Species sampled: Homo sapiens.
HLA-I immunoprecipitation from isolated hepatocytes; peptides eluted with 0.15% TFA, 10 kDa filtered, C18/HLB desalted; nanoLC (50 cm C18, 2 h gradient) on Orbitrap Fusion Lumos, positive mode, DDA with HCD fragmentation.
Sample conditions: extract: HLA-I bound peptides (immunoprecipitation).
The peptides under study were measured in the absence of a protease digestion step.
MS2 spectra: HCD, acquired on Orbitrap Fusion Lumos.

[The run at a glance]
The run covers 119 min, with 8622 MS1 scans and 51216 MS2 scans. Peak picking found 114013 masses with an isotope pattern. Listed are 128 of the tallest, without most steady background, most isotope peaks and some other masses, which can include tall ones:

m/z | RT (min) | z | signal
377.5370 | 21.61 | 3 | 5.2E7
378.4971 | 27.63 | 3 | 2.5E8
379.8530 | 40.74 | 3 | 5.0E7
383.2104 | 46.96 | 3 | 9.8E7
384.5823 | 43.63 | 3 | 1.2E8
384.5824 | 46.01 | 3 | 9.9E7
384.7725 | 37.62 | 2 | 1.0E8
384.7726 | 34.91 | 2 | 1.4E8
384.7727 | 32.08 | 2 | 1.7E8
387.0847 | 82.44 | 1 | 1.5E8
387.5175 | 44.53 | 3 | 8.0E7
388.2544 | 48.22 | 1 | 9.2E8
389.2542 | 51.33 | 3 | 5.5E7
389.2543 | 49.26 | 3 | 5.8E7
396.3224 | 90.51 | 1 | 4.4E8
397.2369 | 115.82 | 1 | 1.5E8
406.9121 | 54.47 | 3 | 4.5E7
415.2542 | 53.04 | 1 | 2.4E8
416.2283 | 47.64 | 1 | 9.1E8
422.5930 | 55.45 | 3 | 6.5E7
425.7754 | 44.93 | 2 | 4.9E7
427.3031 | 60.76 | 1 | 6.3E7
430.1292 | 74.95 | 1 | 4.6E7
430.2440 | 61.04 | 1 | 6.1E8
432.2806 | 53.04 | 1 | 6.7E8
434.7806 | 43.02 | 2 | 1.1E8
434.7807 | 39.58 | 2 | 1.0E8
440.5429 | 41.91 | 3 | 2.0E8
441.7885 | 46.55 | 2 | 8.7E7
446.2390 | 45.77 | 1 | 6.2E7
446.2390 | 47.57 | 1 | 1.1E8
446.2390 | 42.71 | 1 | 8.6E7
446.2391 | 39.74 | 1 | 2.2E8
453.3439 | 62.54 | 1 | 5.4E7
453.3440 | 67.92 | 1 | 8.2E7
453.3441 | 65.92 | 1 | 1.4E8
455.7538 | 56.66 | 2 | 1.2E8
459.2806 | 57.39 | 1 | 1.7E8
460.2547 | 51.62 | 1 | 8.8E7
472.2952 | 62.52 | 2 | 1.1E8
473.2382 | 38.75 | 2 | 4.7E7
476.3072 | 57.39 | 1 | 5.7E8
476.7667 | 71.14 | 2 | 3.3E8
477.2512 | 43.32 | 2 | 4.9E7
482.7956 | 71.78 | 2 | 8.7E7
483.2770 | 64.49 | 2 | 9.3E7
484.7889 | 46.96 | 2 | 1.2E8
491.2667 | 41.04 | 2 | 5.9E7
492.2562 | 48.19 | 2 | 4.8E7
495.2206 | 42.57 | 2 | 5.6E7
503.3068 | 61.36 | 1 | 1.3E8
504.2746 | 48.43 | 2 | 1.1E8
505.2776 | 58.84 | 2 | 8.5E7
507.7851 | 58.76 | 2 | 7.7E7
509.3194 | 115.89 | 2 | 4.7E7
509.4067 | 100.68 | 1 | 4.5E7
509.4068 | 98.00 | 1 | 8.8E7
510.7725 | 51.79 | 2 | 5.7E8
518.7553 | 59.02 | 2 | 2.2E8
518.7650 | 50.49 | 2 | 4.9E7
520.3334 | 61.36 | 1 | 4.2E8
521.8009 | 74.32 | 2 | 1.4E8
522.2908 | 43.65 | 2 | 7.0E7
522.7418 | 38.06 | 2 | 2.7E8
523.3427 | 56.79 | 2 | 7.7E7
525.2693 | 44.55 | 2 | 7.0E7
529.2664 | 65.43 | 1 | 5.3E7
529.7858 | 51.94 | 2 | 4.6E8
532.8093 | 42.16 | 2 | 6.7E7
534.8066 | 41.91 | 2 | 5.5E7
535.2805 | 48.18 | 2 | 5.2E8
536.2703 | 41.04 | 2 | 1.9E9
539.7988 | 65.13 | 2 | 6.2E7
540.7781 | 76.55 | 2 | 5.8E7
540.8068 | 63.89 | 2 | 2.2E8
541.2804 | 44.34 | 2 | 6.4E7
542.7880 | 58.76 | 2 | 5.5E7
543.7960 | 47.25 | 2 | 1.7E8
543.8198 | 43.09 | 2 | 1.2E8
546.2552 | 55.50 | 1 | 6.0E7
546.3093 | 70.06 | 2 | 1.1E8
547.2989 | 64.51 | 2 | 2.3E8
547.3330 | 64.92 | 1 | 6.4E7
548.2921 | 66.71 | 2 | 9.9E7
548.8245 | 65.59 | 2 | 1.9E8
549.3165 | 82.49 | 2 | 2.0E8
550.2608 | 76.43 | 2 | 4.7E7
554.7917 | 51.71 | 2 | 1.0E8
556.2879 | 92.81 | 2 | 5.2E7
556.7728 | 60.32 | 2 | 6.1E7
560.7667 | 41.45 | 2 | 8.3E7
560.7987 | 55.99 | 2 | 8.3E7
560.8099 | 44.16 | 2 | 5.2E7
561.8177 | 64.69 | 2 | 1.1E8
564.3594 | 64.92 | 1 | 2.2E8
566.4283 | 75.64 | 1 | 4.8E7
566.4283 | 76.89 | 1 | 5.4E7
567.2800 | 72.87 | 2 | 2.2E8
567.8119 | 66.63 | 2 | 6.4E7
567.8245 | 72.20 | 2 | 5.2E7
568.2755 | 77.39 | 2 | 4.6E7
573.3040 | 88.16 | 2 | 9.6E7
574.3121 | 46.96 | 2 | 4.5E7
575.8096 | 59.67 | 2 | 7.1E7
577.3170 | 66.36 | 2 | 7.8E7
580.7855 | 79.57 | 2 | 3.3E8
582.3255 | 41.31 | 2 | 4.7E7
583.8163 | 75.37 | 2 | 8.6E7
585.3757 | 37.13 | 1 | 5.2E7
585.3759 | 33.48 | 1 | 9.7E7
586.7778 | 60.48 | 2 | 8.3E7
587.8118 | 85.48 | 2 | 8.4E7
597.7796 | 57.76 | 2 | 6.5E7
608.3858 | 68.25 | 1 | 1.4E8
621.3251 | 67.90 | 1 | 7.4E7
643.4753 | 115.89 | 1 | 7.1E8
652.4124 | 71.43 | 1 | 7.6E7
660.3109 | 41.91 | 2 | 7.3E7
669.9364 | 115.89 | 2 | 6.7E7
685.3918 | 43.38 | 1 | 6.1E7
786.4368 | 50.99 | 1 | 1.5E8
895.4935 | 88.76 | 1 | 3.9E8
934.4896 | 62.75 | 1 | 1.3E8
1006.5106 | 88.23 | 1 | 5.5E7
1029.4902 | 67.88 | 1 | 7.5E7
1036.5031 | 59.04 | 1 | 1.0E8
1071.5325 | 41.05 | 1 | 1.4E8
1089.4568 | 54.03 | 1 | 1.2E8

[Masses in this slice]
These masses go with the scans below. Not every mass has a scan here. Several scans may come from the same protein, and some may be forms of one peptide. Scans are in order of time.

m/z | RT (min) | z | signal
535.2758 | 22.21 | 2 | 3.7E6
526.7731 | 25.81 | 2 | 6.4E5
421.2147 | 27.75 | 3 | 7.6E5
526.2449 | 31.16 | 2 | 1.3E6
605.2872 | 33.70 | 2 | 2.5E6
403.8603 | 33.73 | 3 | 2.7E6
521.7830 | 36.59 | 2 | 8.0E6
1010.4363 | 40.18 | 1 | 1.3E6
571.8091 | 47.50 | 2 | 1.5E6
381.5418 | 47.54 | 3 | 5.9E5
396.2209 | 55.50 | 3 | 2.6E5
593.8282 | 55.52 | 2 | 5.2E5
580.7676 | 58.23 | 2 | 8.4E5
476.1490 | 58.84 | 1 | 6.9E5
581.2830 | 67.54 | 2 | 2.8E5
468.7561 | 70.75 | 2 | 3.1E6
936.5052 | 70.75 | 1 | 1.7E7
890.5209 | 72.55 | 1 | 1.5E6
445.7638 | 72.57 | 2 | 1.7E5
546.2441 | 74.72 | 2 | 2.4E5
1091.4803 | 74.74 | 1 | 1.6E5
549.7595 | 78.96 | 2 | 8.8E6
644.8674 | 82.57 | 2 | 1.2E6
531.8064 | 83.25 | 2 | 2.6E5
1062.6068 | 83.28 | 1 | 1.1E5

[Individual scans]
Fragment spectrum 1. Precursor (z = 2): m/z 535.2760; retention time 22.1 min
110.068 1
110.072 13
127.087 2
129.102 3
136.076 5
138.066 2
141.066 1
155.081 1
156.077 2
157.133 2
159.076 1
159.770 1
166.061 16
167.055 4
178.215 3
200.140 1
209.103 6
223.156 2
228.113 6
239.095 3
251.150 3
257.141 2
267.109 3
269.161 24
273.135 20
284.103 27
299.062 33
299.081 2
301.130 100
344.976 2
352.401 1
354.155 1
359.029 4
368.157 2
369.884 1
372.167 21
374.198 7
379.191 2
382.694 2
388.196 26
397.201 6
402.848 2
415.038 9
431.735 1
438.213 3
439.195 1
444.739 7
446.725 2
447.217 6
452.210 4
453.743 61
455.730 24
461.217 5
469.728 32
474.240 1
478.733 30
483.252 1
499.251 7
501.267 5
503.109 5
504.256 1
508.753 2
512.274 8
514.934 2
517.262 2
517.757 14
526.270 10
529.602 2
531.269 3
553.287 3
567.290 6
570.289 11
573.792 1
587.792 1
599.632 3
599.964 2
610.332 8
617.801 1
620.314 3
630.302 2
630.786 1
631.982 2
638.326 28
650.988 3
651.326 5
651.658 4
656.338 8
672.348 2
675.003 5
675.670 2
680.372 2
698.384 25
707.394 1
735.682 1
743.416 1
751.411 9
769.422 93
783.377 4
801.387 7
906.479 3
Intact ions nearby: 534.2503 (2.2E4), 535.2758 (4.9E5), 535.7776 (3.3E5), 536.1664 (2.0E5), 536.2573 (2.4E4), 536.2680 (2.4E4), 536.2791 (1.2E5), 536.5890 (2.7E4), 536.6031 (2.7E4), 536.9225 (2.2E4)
Interpreted peaks:
269.161,y(2) +HL
499.251,y(4) +TE
570.289,y(5) +A
698.384,y(6) +K
769.422,y(7) +A
906.479,y(8) +H
453.743,y(8)++
301.130,b(2) +YH
372.167,b(3) +A
672.348,b(6) +KAT
801.387,b(7) +E
469.728,b(8)++ +H
251.150,y(2)-H2O
680.372,y(6)-H2O
751.411,y(7)-H2O
444.739,y(8)-H2O++
354.155,b(3)-H2O
553.287,b(5)-H2O
783.377,b(7)-H2O
461.217,b(8)-NH3++
273.135,a(2)
526.270,precursor-H2O++
200.140,internal AK
209.103,internal HA
267.109,internal EH
368.157,internal TEH
439.195,internal ATEH
110.072,imm H
136.076,imm Y
Leading candidate: YHAKATEHL
Certainty: confident
Source protein: Apolipoprotein A-I (APOA1, P02647)

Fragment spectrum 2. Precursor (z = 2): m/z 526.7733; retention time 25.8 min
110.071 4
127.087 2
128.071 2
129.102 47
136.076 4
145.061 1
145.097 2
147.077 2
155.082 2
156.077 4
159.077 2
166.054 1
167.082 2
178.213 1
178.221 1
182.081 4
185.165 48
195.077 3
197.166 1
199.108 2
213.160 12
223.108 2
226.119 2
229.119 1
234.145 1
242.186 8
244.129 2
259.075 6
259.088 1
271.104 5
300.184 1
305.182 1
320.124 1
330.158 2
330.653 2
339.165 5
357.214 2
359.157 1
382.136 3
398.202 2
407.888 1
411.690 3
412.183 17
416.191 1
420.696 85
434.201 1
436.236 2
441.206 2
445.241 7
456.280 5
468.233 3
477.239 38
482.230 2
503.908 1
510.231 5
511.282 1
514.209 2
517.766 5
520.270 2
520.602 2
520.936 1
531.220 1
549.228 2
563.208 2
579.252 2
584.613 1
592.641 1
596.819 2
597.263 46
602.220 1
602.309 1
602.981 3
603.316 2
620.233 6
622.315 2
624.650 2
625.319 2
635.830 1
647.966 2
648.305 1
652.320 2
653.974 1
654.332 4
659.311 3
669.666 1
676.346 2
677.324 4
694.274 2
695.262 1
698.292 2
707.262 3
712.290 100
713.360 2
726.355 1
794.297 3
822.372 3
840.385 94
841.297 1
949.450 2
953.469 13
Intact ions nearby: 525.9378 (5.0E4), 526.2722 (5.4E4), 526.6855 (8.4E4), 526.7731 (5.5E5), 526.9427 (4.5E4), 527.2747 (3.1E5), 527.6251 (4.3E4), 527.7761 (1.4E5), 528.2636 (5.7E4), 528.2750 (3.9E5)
Interpreted peaks:
182.081,y(1) +Y
510.231,y(4) +GRD
597.263,y(5) +S
712.290,y(6) +D
840.385,y(7) +K
420.696,y(7)++
953.469,y(8) +L
477.239,y(8)++
213.160,b(2) +VL
456.280,b(4) +KD
436.236,b(8)++
579.252,y(5)-H2O
694.274,y(6)-H2O
695.262,y(6)-NH3
822.372,y(7)-H2O
411.690,y(7)-H2O++
412.183,y(7)-NH3++
468.233,y(8)-H2O++
185.165,a(2)
517.766,precursor-H2O++
145.061,internal SG
242.186,internal LK
244.129,internal KD
357.214,internal LKD
416.191,internal DSGR
136.076,imm Y
Leading candidate: VLKDSGRDY
Certainty: confident
Source protein: Apolipoprotein A-I (APOA1, P02647)

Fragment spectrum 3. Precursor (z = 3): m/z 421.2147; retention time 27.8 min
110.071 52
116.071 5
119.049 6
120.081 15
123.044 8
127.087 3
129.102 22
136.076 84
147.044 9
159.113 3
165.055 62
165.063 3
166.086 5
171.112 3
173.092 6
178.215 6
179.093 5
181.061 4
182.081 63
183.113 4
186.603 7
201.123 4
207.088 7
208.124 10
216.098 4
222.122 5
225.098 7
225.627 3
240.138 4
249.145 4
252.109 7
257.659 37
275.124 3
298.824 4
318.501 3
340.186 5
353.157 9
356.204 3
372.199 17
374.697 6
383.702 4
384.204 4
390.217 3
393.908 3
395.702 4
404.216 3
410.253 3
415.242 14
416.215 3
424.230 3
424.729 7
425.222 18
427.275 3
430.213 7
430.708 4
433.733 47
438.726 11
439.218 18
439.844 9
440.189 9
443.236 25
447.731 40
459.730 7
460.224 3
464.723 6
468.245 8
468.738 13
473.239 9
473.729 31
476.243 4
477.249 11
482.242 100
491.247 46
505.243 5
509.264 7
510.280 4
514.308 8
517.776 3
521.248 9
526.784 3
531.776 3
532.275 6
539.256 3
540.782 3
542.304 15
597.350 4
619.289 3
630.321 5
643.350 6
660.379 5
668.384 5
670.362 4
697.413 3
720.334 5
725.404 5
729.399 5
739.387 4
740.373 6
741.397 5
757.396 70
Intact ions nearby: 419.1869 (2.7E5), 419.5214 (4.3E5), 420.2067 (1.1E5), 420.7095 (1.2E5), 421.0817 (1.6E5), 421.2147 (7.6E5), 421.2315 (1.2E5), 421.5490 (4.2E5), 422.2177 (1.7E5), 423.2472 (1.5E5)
Interpreted peaks:
182.081,y(1) +Y
505.243,y(4) +HSV
619.289,y(5) +N
720.334,y(6) +T
216.098,b(2) +SQ
372.199,b(3) +R
186.603,b(3)++
443.236,b(4) +A
222.122,b(4)++
542.304,b(5) +V
643.350,b(6) +T
757.396,b(7) +N
447.731,b(8)++ +H
491.247,b(9)++ +S
540.782,b(10)++ +V
425.222,b(4)-H2O
739.387,b(7)-H2O
740.373,b(7)-NH3
438.726,b(8)-H2O++
439.218,b(8)-NH3++
482.242,b(9)-H2O++
531.776,b(10)-H2O++
415.242,a(4)
514.308,a(5)
729.399,a(7)
171.112,internal AV
183.113,internal VT-H2O
201.123,internal VT
207.088,internal HS-H2O
225.098,internal HS
252.109,internal NH
353.157,internal TNH
356.204,internal QRA
440.189,internal TNHS
110.071,imm H
136.076,imm Y
Leading candidate: SQRAVTNHSVY
Certainty: confident
Source protein: L-xylulose reductase (DCXR, Q7Z4W1)

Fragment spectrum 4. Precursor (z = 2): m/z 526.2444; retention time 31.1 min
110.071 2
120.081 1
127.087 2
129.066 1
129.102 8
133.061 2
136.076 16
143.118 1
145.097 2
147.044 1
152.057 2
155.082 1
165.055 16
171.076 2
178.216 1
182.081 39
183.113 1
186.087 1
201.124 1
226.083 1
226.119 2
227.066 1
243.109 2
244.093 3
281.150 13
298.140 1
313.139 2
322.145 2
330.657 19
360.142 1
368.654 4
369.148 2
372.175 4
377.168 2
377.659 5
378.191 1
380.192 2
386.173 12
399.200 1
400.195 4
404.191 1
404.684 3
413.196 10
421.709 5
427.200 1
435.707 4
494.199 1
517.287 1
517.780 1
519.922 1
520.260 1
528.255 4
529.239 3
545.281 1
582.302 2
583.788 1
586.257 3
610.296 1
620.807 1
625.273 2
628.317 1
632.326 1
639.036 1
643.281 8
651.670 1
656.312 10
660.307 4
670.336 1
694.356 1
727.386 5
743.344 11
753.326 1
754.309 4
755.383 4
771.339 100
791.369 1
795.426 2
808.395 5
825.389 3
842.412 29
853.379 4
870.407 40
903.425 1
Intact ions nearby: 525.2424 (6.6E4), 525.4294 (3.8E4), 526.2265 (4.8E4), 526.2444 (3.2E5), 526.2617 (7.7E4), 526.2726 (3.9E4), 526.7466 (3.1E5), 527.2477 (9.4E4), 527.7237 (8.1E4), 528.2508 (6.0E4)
Interpreted peaks:
182.081,y(1) +Y
281.150,y(2) +V
808.395,y(7)
244.093,b(2) +DQ
400.195,b(3) +R
529.239,b(4) +E
586.257,b(5) +G
643.281,b(6) +G
322.145,b(6)++
771.339,b(7) +Q
386.173,b(7)++
870.407,b(8) +V
435.707,b(8)++
791.369,y(7)-NH3
226.083,b(2)-H2O
227.066,b(2)-NH3
625.273,b(6)-H2O
313.139,b(6)-H2O++
753.326,b(7)-H2O
754.309,b(7)-NH3
377.168,b(7)-H2O++
377.659,b(7)-NH3++
853.379,b(8)-NH3
743.344,a(7)
842.412,a(8)
186.087,internal GQ
243.109,internal GGQ
136.076,imm Y
Leading candidate: DQREGGQVY
Certainty: confident
Source protein: Proteasome subunit beta type-9 (PSMB9, P28065)

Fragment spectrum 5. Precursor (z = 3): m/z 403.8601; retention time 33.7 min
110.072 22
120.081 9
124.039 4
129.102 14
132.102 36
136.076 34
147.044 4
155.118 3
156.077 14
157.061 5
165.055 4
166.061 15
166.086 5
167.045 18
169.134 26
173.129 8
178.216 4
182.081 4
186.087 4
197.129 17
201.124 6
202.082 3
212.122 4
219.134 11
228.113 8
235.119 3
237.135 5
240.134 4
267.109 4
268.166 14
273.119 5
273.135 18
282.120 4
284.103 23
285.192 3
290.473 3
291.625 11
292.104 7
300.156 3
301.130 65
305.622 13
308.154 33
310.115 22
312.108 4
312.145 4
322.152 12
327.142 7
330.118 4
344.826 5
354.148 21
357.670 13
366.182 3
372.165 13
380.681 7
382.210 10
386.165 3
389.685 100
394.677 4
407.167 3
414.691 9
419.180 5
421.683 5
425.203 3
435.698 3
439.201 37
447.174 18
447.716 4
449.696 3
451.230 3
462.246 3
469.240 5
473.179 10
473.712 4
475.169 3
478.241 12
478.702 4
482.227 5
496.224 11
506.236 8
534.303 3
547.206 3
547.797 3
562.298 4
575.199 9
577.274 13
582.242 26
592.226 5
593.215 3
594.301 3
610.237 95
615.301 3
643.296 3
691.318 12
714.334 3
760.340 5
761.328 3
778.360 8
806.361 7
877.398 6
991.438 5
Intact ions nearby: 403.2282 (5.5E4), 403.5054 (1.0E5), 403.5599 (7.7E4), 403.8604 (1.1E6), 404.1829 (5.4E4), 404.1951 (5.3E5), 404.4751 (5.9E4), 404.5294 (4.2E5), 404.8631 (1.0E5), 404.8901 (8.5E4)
Interpreted peaks:
132.102,y(1) +L
219.134,y(2) +S
301.130,b(2) +YH
473.179,b(4) +GD
610.237,b(5) +H
305.622,b(5)++
354.148,b(6)++ +P
806.361,b(7) +V
877.398,b(8) +A
439.201,b(8)++
991.438,b(9) +N
496.224,b(9)++
201.124,y(2)-H2O
592.226,b(5)-H2O
394.677,b(7)-H2O++
273.135,a(2)
582.242,a(5)
778.360,a(7)
268.166,internal PVA
273.119,internal ANS
310.115,internal HGD
382.210,internal PVAN
407.167,internal GDHP
447.174,internal HGDH
469.240,internal PVANS
110.072,imm H
136.076,imm Y
Leading candidate: YHGDHPVANSL
Certainty: confident
Source protein: Complement C4-A (C4A, P0C0L4) (or a close relative)

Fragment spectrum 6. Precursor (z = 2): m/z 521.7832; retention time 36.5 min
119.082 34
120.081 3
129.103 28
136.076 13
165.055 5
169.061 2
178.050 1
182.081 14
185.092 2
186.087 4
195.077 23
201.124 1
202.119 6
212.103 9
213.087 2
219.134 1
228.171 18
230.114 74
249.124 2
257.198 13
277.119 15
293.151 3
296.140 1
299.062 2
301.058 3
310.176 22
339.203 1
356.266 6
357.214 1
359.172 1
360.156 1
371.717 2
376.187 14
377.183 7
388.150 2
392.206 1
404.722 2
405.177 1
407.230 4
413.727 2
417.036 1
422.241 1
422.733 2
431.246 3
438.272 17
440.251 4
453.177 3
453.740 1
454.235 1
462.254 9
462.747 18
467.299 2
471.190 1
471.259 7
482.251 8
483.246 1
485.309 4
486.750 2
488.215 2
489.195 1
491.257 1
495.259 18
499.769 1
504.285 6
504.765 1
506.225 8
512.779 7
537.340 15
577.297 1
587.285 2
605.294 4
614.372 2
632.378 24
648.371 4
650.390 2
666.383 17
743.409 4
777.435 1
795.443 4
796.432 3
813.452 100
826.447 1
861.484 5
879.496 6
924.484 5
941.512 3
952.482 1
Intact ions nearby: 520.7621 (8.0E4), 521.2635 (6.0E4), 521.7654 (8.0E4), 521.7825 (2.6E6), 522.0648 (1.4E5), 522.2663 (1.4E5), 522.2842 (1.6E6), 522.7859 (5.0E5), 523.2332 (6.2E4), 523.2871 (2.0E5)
Interpreted peaks:
182.081,y(1) +Y
310.176,y(2) +K
438.272,y(3) +K
537.340,y(4) +V
666.383,y(5) +E
813.452,y(6) +F
407.230,y(6)++
941.512,y(7) +Q
471.259,y(7)++
230.114,b(2) +TQ
377.183,b(3) +F
506.225,b(4) +E
605.294,b(5) +V
861.484,b(7) +KK
431.246,b(7)++
293.151,y(2)-NH3
648.371,y(5)-H2O
795.443,y(6)-H2O
796.432,y(6)-NH3
924.484,y(7)-NH3
462.254,y(7)-H2O++
462.747,y(7)-NH3++
212.103,b(2)-H2O
213.087,b(2)-NH3
359.172,b(3)-H2O
360.156,b(3)-NH3
488.215,b(4)-H2O
489.195,b(4)-NH3
587.285,b(5)-H2O
422.241,b(7)-H2O++
422.733,b(7)-NH3++
202.119,a(2)
577.297,a(5)
512.779,precursor-H2O++
228.171,internal VK
249.124,internal FE-CO
257.198,internal KK
277.119,internal FE
339.203,internal EVK-H2O
356.266,internal VKK
357.214,internal EVK
376.187,internal FEV
405.177,internal QFE
485.309,internal EVKK
504.285,internal FEVK
120.081,imm F
136.076,imm Y
Leading candidate: TQFEVKKY
Certainty: confident
Source protein: Complement C4-A (C4A, P0C0L4) (or a close relative)

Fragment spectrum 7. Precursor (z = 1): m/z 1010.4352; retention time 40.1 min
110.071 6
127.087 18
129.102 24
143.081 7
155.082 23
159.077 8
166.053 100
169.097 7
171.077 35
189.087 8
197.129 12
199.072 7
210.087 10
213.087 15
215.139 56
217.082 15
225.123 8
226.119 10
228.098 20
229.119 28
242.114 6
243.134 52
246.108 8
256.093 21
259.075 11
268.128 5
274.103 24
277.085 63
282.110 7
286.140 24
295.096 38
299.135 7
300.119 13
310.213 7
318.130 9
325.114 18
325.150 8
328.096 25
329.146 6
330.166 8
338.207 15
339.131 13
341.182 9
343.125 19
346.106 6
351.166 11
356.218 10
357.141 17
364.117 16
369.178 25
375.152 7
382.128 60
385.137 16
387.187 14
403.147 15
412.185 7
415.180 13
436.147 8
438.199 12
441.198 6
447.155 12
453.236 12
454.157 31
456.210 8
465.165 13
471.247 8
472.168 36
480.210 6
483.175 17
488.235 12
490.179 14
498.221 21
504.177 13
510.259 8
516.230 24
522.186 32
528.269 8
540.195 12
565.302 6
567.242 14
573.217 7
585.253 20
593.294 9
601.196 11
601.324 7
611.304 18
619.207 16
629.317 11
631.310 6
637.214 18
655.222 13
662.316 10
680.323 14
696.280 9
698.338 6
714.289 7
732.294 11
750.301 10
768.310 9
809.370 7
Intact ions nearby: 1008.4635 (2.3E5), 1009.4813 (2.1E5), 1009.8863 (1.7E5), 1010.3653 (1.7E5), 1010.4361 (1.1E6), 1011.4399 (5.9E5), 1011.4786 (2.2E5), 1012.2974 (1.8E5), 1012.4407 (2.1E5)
Interpreted peaks:
166.053,y(1) +M(ox)
295.096,y(2) +E
382.128,y(3) +S
483.175,y(4) +T
540.195,y(5) +G
655.222,y(6) +D
768.310,y(7) +I
243.134,b(2) +EI
356.218,b(3) +I
471.247,b(4) +D
528.269,b(5) +G
629.317,b(6) +T
277.085,y(2)-H2O
318.130,y(3)-CH4SO
364.117,y(3)-H2O
465.165,y(4)-H2O
522.186,y(5)-H2O
637.214,y(6)-H2O
750.301,y(7)-H2O
453.236,b(4)-H2O
510.259,b(5)-H2O
611.304,b(6)-H2O
698.338,b(7)-H2O
215.139,a(2)
601.324,a(6)
228.098,internal GTS-H2O
246.108,internal GTS
256.093,internal DGT-H2O
274.103,internal DGT
286.140,internal IDG
375.152,internal GTSE
387.187,internal IDGT
Leading candidate: EIIDGTSEM(ox)
Certainty: confident
Source protein: Sp110 nuclear body protein (SP110, Q9HB58)

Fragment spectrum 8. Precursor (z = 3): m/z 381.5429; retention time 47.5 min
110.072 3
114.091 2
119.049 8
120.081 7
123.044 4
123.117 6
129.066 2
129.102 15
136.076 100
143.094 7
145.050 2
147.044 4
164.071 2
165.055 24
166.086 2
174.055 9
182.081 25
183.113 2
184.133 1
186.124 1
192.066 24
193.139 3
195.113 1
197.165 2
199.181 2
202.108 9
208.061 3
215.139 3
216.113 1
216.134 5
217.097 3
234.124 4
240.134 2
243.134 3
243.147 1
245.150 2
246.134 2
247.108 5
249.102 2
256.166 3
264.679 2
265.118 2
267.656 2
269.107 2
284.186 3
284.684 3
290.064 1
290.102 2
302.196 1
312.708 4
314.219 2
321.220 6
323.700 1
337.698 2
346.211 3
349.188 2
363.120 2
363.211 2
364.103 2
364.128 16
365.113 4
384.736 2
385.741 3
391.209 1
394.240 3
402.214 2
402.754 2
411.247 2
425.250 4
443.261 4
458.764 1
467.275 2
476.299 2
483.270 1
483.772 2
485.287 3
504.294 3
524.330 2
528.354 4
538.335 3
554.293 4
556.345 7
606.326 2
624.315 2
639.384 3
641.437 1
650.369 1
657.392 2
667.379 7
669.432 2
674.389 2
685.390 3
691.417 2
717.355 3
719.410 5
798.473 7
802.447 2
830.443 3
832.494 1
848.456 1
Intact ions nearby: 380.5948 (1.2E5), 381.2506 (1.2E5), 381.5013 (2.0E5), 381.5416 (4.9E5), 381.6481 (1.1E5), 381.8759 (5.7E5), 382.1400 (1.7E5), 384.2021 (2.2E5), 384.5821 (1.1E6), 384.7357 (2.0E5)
Interpreted peaks:
182.081,y(1) +Y
186.124,b(2) +KG
314.219,b(3) +K
443.261,b(4) +E
556.345,b(5) +I
669.432,b(6) +I
798.473,b(7) +E
164.071,y(1)-H2O
425.250,b(4)-H2O
538.335,b(5)-H2O
528.354,a(5)
641.437,a(6)
136.076,imm Y
Leading candidate: KGKEIIEYY
Certainty: confident
Source protein: SEC14-like protein 1 (SEC14L1, Q92503)

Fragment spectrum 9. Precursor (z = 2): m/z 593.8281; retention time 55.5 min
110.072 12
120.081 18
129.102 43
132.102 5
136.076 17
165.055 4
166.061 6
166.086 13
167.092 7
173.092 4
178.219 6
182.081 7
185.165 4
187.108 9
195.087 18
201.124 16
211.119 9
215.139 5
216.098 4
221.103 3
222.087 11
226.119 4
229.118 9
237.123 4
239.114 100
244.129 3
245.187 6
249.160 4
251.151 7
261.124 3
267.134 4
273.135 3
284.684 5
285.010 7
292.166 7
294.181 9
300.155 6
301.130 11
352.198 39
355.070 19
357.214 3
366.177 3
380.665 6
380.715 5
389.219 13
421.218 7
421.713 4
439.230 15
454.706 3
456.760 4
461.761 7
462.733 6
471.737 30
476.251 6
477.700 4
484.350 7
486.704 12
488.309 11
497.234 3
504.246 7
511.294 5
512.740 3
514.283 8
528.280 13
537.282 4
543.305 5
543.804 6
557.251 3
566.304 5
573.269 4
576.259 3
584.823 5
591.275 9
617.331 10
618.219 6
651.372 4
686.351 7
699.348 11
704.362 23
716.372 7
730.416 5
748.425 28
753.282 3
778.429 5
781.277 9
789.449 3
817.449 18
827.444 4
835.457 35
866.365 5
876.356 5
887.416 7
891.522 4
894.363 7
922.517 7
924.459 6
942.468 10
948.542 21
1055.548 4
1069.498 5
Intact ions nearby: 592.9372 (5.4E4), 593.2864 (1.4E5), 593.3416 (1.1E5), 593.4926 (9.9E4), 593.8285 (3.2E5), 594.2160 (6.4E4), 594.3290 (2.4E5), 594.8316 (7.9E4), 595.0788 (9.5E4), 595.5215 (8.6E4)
Interpreted peaks:
132.102,y(1) +L
245.187,y(2) +L
488.309,y(4) +KD
651.372,y(5) +Y
748.425,y(6) +P
835.457,y(7) +S
948.542,y(8) +I
543.305,y(9)++ +H
239.114,b(2) +TH
352.198,b(3) +I
439.230,b(4) +S
699.348,b(6) +PY
827.444,b(7) +K
942.468,b(8) +D
471.737,b(8)++
1055.548,b(9) +L
528.280,b(9)++
730.416,y(6)-H2O
817.449,y(7)-H2O
221.103,b(2)-H2O
421.218,b(4)-H2O
924.459,b(8)-H2O
462.733,b(8)-H2O++
211.119,a(2)
584.823,precursor-H2O++
201.124,internal IS
229.118,internal DL
244.129,internal KD
251.151,internal HI
261.124,internal PY
292.166,internal YK
357.214,internal KDL
389.219,internal PYK
476.251,internal SPYK
504.246,internal PYKD
617.331,internal PYKDL
110.072,imm H
136.076,imm Y
543.804,y(9)++ isotope
Leading candidate: THISPYKDLL
Certainty: confident
Source protein: E3 ubiquitin-protein transferase MAEA (MAEA, Q7L5Y9)

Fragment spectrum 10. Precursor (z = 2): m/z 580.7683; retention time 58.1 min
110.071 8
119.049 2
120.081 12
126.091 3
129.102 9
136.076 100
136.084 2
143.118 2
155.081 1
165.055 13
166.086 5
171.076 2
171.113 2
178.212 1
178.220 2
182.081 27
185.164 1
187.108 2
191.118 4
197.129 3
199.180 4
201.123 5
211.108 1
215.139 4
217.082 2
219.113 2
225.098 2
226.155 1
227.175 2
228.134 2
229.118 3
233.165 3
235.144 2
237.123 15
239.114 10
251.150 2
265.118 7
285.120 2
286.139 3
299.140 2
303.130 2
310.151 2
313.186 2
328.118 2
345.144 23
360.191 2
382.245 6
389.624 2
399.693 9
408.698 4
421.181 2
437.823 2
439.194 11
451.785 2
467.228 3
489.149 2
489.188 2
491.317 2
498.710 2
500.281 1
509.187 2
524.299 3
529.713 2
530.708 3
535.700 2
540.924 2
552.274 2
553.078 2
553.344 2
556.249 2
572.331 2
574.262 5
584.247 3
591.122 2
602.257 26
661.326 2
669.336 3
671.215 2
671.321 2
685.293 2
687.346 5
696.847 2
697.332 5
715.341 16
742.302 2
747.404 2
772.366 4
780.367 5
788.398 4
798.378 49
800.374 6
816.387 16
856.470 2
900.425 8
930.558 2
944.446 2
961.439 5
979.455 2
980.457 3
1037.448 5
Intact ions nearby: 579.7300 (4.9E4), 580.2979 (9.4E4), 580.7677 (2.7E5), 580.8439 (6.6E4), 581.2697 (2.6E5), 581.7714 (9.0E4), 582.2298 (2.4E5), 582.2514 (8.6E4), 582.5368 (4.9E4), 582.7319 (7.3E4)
Interpreted peaks:
182.081,y(1) +Y
345.144,y(2) +Y
239.114,b(2) +HT
310.151,b(3) +A
439.194,b(4) +E
602.257,b(5) +Y
715.341,b(6) +L
816.387,b(7) +T
408.698,b(7)++
979.455,b(8) +Y
421.181,b(4)-H2O
584.247,b(5)-H2O
697.332,b(6)-H2O
798.378,b(7)-H2O
399.693,b(7)-H2O++
961.439,b(8)-H2O
574.262,a(5)
687.346,a(6)
788.398,a(7)
197.129,internal LT-H2O
215.139,internal LT
237.123,internal TY-CO
265.118,internal TY
110.071,imm H
136.076,imm Y
980.457,b(8) isotope
Leading candidate: HTAEYLTYY
Certainty: confident
Source protein: Proton myo-inositol cotransporter (SLC2A13, Q96QE2)

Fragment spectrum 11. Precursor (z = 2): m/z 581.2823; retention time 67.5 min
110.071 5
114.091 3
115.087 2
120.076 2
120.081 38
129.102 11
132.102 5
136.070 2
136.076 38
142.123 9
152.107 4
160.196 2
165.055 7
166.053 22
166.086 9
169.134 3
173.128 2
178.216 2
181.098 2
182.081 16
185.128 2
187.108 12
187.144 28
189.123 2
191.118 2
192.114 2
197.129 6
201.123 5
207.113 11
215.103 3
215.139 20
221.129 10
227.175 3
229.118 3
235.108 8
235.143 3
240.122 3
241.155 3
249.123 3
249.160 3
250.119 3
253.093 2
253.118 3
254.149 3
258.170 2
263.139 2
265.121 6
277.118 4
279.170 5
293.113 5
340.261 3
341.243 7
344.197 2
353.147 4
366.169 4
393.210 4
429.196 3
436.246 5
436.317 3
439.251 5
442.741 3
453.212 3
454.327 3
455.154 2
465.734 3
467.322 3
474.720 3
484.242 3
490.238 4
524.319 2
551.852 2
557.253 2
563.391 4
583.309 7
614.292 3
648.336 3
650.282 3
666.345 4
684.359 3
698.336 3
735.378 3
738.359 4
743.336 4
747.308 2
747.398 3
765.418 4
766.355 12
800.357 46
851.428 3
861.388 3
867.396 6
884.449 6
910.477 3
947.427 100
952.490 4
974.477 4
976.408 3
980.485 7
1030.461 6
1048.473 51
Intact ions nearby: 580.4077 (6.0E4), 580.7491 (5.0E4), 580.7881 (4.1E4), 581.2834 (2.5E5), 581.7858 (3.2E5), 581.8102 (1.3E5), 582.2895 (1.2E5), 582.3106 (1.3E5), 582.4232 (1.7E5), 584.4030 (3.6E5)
Interpreted peaks:
182.081,y(1) +Y
614.292,y(4) +RFE
743.336,y(5) +E
800.357,y(6) +G
947.427,y(7) +F
1048.473,y(8) +T
215.139,b(2) +IT
980.485,b(8)
293.113,y(2)-H2O
1030.461,y(8)-H2O
197.129,b(2)-H2O
344.197,b(3)-H2O
187.144,a(2)
952.490,a(8)
221.129,internal TF-CO
249.123,internal TF
277.118,internal FE
490.238,internal FGER
120.081,imm F
136.076,imm Y
Leading candidate: ITFGERFEY
Certainty: confident
Source protein: Cytochrome P450 2J2 (CYP2J2, P51589)

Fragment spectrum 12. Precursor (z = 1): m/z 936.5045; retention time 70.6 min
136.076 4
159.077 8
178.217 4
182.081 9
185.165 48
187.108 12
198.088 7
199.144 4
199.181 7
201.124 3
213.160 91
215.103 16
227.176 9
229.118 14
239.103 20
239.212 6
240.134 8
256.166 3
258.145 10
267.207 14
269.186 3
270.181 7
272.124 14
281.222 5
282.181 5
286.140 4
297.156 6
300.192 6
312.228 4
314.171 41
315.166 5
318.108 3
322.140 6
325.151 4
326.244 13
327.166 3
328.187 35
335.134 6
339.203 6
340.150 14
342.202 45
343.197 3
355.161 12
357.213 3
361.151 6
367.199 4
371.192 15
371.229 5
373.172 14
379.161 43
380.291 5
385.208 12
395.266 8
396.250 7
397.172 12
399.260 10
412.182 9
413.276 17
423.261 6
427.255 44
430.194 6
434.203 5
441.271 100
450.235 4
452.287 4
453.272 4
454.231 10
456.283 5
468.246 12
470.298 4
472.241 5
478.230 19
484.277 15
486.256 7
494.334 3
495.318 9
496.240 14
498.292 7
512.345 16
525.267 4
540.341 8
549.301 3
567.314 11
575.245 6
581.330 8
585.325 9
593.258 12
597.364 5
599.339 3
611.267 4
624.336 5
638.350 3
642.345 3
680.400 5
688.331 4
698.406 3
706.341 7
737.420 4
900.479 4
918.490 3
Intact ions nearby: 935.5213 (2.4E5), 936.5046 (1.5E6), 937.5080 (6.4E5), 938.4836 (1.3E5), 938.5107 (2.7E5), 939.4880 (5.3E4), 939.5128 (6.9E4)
Interpreted peaks:
182.081,y(1) +Y
239.103,y(2) +G
340.150,y(3) +T
397.172,y(4) +G
496.240,y(5) +V
611.267,y(6) +D
213.160,b(2) +VL
326.244,b(3) +I
441.271,b(4) +D
540.341,b(5) +V
597.364,b(6) +G
698.406,b(7) +T
322.140,y(3)-H2O
379.161,y(4)-H2O
478.230,y(5)-H2O
593.258,y(6)-H2O
706.341,y(7)-H2O
423.261,b(4)-H2O
680.400,b(7)-H2O
737.420,b(8)-H2O
185.165,a(2)
413.276,a(4)
512.345,a(5)
918.490,precursor-H2O
240.134,internal VGT-H2O
258.145,internal VGT
272.124,internal DVG
315.166,internal VGTG
328.187,internal IDV
342.202,internal LID
373.172,internal DVGT
385.208,internal IDVG
136.076,imm Y
Leading candidate: VLIDVGTGY
Certainty: confident
Source protein: Prefoldin subunit 5 (PFDN5, Q99471)

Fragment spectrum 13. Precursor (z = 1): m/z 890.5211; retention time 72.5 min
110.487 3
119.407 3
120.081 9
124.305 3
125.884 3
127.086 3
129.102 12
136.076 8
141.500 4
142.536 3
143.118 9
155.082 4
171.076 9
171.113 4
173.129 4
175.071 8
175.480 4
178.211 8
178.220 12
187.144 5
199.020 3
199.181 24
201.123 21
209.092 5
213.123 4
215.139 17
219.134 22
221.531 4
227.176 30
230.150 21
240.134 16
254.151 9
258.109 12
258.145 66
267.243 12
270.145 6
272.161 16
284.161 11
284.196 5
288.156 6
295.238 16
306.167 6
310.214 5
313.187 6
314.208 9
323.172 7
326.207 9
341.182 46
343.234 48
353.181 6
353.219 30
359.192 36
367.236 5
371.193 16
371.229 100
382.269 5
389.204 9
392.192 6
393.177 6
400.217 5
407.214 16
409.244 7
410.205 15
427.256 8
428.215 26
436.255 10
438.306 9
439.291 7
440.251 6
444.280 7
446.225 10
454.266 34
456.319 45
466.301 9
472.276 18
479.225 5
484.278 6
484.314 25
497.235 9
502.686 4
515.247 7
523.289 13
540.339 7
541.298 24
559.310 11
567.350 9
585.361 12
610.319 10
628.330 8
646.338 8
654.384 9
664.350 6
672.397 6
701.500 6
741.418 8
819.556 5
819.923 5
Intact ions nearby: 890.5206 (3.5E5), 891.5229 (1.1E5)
Interpreted peaks:
219.134,y(2) +SL
306.167,y(3) +S
407.214,y(4) +T
664.350,y(7) +SGI
227.176,b(2) +IL
314.208,b(3) +S
371.229,b(4) +G
484.314,b(5) +I
585.361,b(6) +T
672.397,b(7) +S
201.123,y(2)-H2O
288.156,y(3)-H2O
389.204,y(4)-H2O
559.310,y(6)-H2O
646.338,y(7)-H2O
353.219,b(4)-H2O
466.301,b(5)-H2O
567.350,b(6)-H2O
654.384,b(7)-H2O
741.418,b(8)-H2O
199.181,a(2)
343.234,a(4)
456.319,a(5)
240.134,internal LSG-H2O
254.151,internal GIT-H2O
258.145,internal LSG
272.161,internal GIT
359.192,internal SGIT
Leading candidate: ILSGITSSL
Certainty: confident
Source protein: Aquaporin-1 (AQP1, P29972)

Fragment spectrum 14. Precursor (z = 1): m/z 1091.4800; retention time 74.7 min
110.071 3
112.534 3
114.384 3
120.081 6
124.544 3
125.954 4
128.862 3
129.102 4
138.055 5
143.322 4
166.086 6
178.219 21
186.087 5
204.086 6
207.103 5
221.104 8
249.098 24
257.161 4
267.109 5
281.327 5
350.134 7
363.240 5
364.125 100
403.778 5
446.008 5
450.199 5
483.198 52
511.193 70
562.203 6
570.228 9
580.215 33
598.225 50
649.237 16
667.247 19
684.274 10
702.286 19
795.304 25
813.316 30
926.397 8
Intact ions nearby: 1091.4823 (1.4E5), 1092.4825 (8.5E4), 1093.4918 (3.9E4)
Interpreted peaks:
166.086,y(1) +F
249.098,b(2) +(pyro)-QH
364.125,b(3) +D
511.193,b(4) +F
598.225,b(5) +S
813.316,b(7) +SQ
926.397,b(8) +I
580.215,b(5)-H2O
667.247,b(6)-H2O
795.304,b(7)-H2O
221.104,a(2)
483.198,a(4)
570.228,a(5)
350.134,internal DFS
450.199,internal FSSQ
110.071,imm H
120.081,imm F
Leading candidate: (pyro)-QHDFSSQIF
Certainty: confident
Source protein: Transducin-like enhancer protein 2 (TLE2, Q04725)

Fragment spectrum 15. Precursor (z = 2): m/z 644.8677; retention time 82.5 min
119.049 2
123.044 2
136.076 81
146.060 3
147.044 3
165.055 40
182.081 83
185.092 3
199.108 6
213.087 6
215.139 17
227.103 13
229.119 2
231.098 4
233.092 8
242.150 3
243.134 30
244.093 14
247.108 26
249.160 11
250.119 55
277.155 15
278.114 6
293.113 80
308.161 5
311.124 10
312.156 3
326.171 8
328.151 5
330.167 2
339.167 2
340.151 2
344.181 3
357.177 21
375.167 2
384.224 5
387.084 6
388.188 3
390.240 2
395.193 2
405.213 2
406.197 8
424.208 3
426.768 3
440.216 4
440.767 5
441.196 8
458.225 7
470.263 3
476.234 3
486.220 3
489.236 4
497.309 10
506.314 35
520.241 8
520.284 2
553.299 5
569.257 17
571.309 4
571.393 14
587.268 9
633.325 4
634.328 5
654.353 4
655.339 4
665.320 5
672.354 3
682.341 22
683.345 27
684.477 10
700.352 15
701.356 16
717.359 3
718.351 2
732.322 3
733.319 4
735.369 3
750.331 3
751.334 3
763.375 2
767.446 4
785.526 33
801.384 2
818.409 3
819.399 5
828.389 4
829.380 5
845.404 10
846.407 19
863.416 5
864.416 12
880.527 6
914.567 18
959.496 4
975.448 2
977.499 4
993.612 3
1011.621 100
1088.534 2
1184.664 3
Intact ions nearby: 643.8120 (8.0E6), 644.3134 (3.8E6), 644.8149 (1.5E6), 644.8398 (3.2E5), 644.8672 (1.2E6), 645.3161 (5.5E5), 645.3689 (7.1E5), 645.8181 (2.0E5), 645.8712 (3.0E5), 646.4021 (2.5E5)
Interpreted peaks:
571.393,y(5)
684.477,y(6) +L
785.526,y(7) +T
914.567,y(8) +E
1011.621,y(9) +P
506.314,y(9)++
278.114,b(2) +NY
375.167,b(3) +P
993.612,y(9)-H2O
497.309,y(9)-H2O++
250.119,a(2)
326.171,internal ETL-H2O
328.151,internal PET
344.181,internal ETL
654.353,internal PETLGR
136.076,imm Y
Leading candidate: NYPETLGRLLI
Certainty: confident
Source protein: SEC14-like protein 1 (SEC14L1, Q92503) (or a close relative)

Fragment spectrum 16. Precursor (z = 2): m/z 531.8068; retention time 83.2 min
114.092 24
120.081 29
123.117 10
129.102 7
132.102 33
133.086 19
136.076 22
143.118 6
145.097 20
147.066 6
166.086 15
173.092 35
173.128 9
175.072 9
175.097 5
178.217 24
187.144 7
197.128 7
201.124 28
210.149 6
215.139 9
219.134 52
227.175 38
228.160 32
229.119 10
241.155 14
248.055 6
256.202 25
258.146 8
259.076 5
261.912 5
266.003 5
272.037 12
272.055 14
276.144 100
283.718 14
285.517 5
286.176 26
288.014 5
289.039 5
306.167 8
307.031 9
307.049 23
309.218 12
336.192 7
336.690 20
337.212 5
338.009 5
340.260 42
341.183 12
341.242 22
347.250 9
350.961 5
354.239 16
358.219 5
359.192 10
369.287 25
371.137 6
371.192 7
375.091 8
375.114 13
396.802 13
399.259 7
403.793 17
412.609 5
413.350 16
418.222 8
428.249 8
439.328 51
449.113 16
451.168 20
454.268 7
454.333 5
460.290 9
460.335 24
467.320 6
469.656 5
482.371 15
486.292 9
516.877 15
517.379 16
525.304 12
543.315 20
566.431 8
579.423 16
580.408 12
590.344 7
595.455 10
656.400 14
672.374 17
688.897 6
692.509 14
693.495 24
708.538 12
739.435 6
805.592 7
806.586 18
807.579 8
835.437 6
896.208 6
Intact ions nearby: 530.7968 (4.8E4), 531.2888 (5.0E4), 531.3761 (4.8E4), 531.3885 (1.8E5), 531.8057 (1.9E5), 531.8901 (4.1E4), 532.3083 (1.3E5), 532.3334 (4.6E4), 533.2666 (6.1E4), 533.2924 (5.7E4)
Relative to scan 13, this peptide measures about 172.09 Da heavier. Shared peaks include that scan's y(2) and y(3). Shifted by that mass: that scan's b(2) to 399.259 (b(4) here), b(3) to 486.292 (b(5) here), b(4) to 543.315 (b(6) here), b(5) to 656.400 (b(7) here).
Interpreted peaks:
132.102,y(1) +L
219.134,y(2) +S
306.167,y(3) +S
173.092,b(2) +TA
286.176,b(3) +I
399.259,b(4) +L
486.292,b(5) +S
543.315,b(6) +G
656.400,b(7) +I
114.092,y(1)-H2O
201.124,y(2)-H2O
525.304,b(6)-H2O
739.435,b(8)-H2O
145.097,a(2)
Leading candidate: TAILSGITSSL
Certainty: confident
Source protein: Aquaporin-1 (AQP1, P29972)

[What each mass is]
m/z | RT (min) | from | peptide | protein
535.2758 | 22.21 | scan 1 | YHAKATEHL | APOA1
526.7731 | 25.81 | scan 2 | VLKDSGRDY | APOA1
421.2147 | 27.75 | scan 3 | SQRAVTNHSVY | DCXR
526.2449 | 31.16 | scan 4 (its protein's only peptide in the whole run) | DQREGGQVY | PSMB9 (rests on one peptide)
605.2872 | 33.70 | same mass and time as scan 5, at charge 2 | YHGDHPVANSL | C4A (or a close relative)
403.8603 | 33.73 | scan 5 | YHGDHPVANSL | C4A (or a close relative)
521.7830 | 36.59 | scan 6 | TQFEVKKY | C4A (or a close relative)
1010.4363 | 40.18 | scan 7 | EIIDGTSEM(ox) | SP110
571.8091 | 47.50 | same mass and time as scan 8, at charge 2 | KGKEIIEYY | SEC14L1
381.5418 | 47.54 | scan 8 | KGKEIIEYY | SEC14L1
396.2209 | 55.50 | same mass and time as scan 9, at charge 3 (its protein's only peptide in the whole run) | THISPYKDLL | MAEA (rests on one peptide)
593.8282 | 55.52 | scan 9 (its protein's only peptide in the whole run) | THISPYKDLL | MAEA (rests on one peptide)
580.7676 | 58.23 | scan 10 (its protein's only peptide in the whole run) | HTAEYLTYY | SLC2A13 (rests on one peptide)
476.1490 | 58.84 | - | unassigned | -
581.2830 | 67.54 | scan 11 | ITFGERFEY | CYP2J2
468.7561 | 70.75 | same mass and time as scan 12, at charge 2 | VLIDVGTGY | PFDN5
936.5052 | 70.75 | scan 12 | VLIDVGTGY | PFDN5
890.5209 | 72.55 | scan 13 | ILSGITSSL | AQP1
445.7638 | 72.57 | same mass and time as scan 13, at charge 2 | ILSGITSSL | AQP1
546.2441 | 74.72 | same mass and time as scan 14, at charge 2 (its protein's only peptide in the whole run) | (pyro)-QHDFSSQIF | TLE2 (rests on one peptide)
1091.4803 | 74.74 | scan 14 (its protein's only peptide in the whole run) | (pyro)-QHDFSSQIF | TLE2 (rests on one peptide)
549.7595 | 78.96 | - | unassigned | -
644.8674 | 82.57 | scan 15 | NYPETLGRLLI | SEC14L1 (or a close relative)
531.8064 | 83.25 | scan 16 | TAILSGITSSL | AQP1
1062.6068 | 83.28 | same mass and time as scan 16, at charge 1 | TAILSGITSSL | AQP1

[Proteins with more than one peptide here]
- Scans 1 and 2: 2 peptides of Apolipoprotein A-I (APOA1, P02647). These scans cover residues 45-53 and 216-224 of its 267 residues.
- Scans 5 and 6: 2 peptides of Complement C4-A (C4A, P0C0L4). These scans cover residues 229-236 and 548-558 of its 1744 residues. Each could also come from a close relative.
- Scans 8 and 15: 2 peptides of SEC14-like protein 1 (SEC14L1, Q92503). These scans cover residues 158-166 and 424-434 of its 715 residues. 1 of the peptides could also come from a close relative.
- Scans 13 and 16: 2 peptides of Aquaporin-1 (AQP1, P29972). These scans cover residues 109-119 of its 269 residues.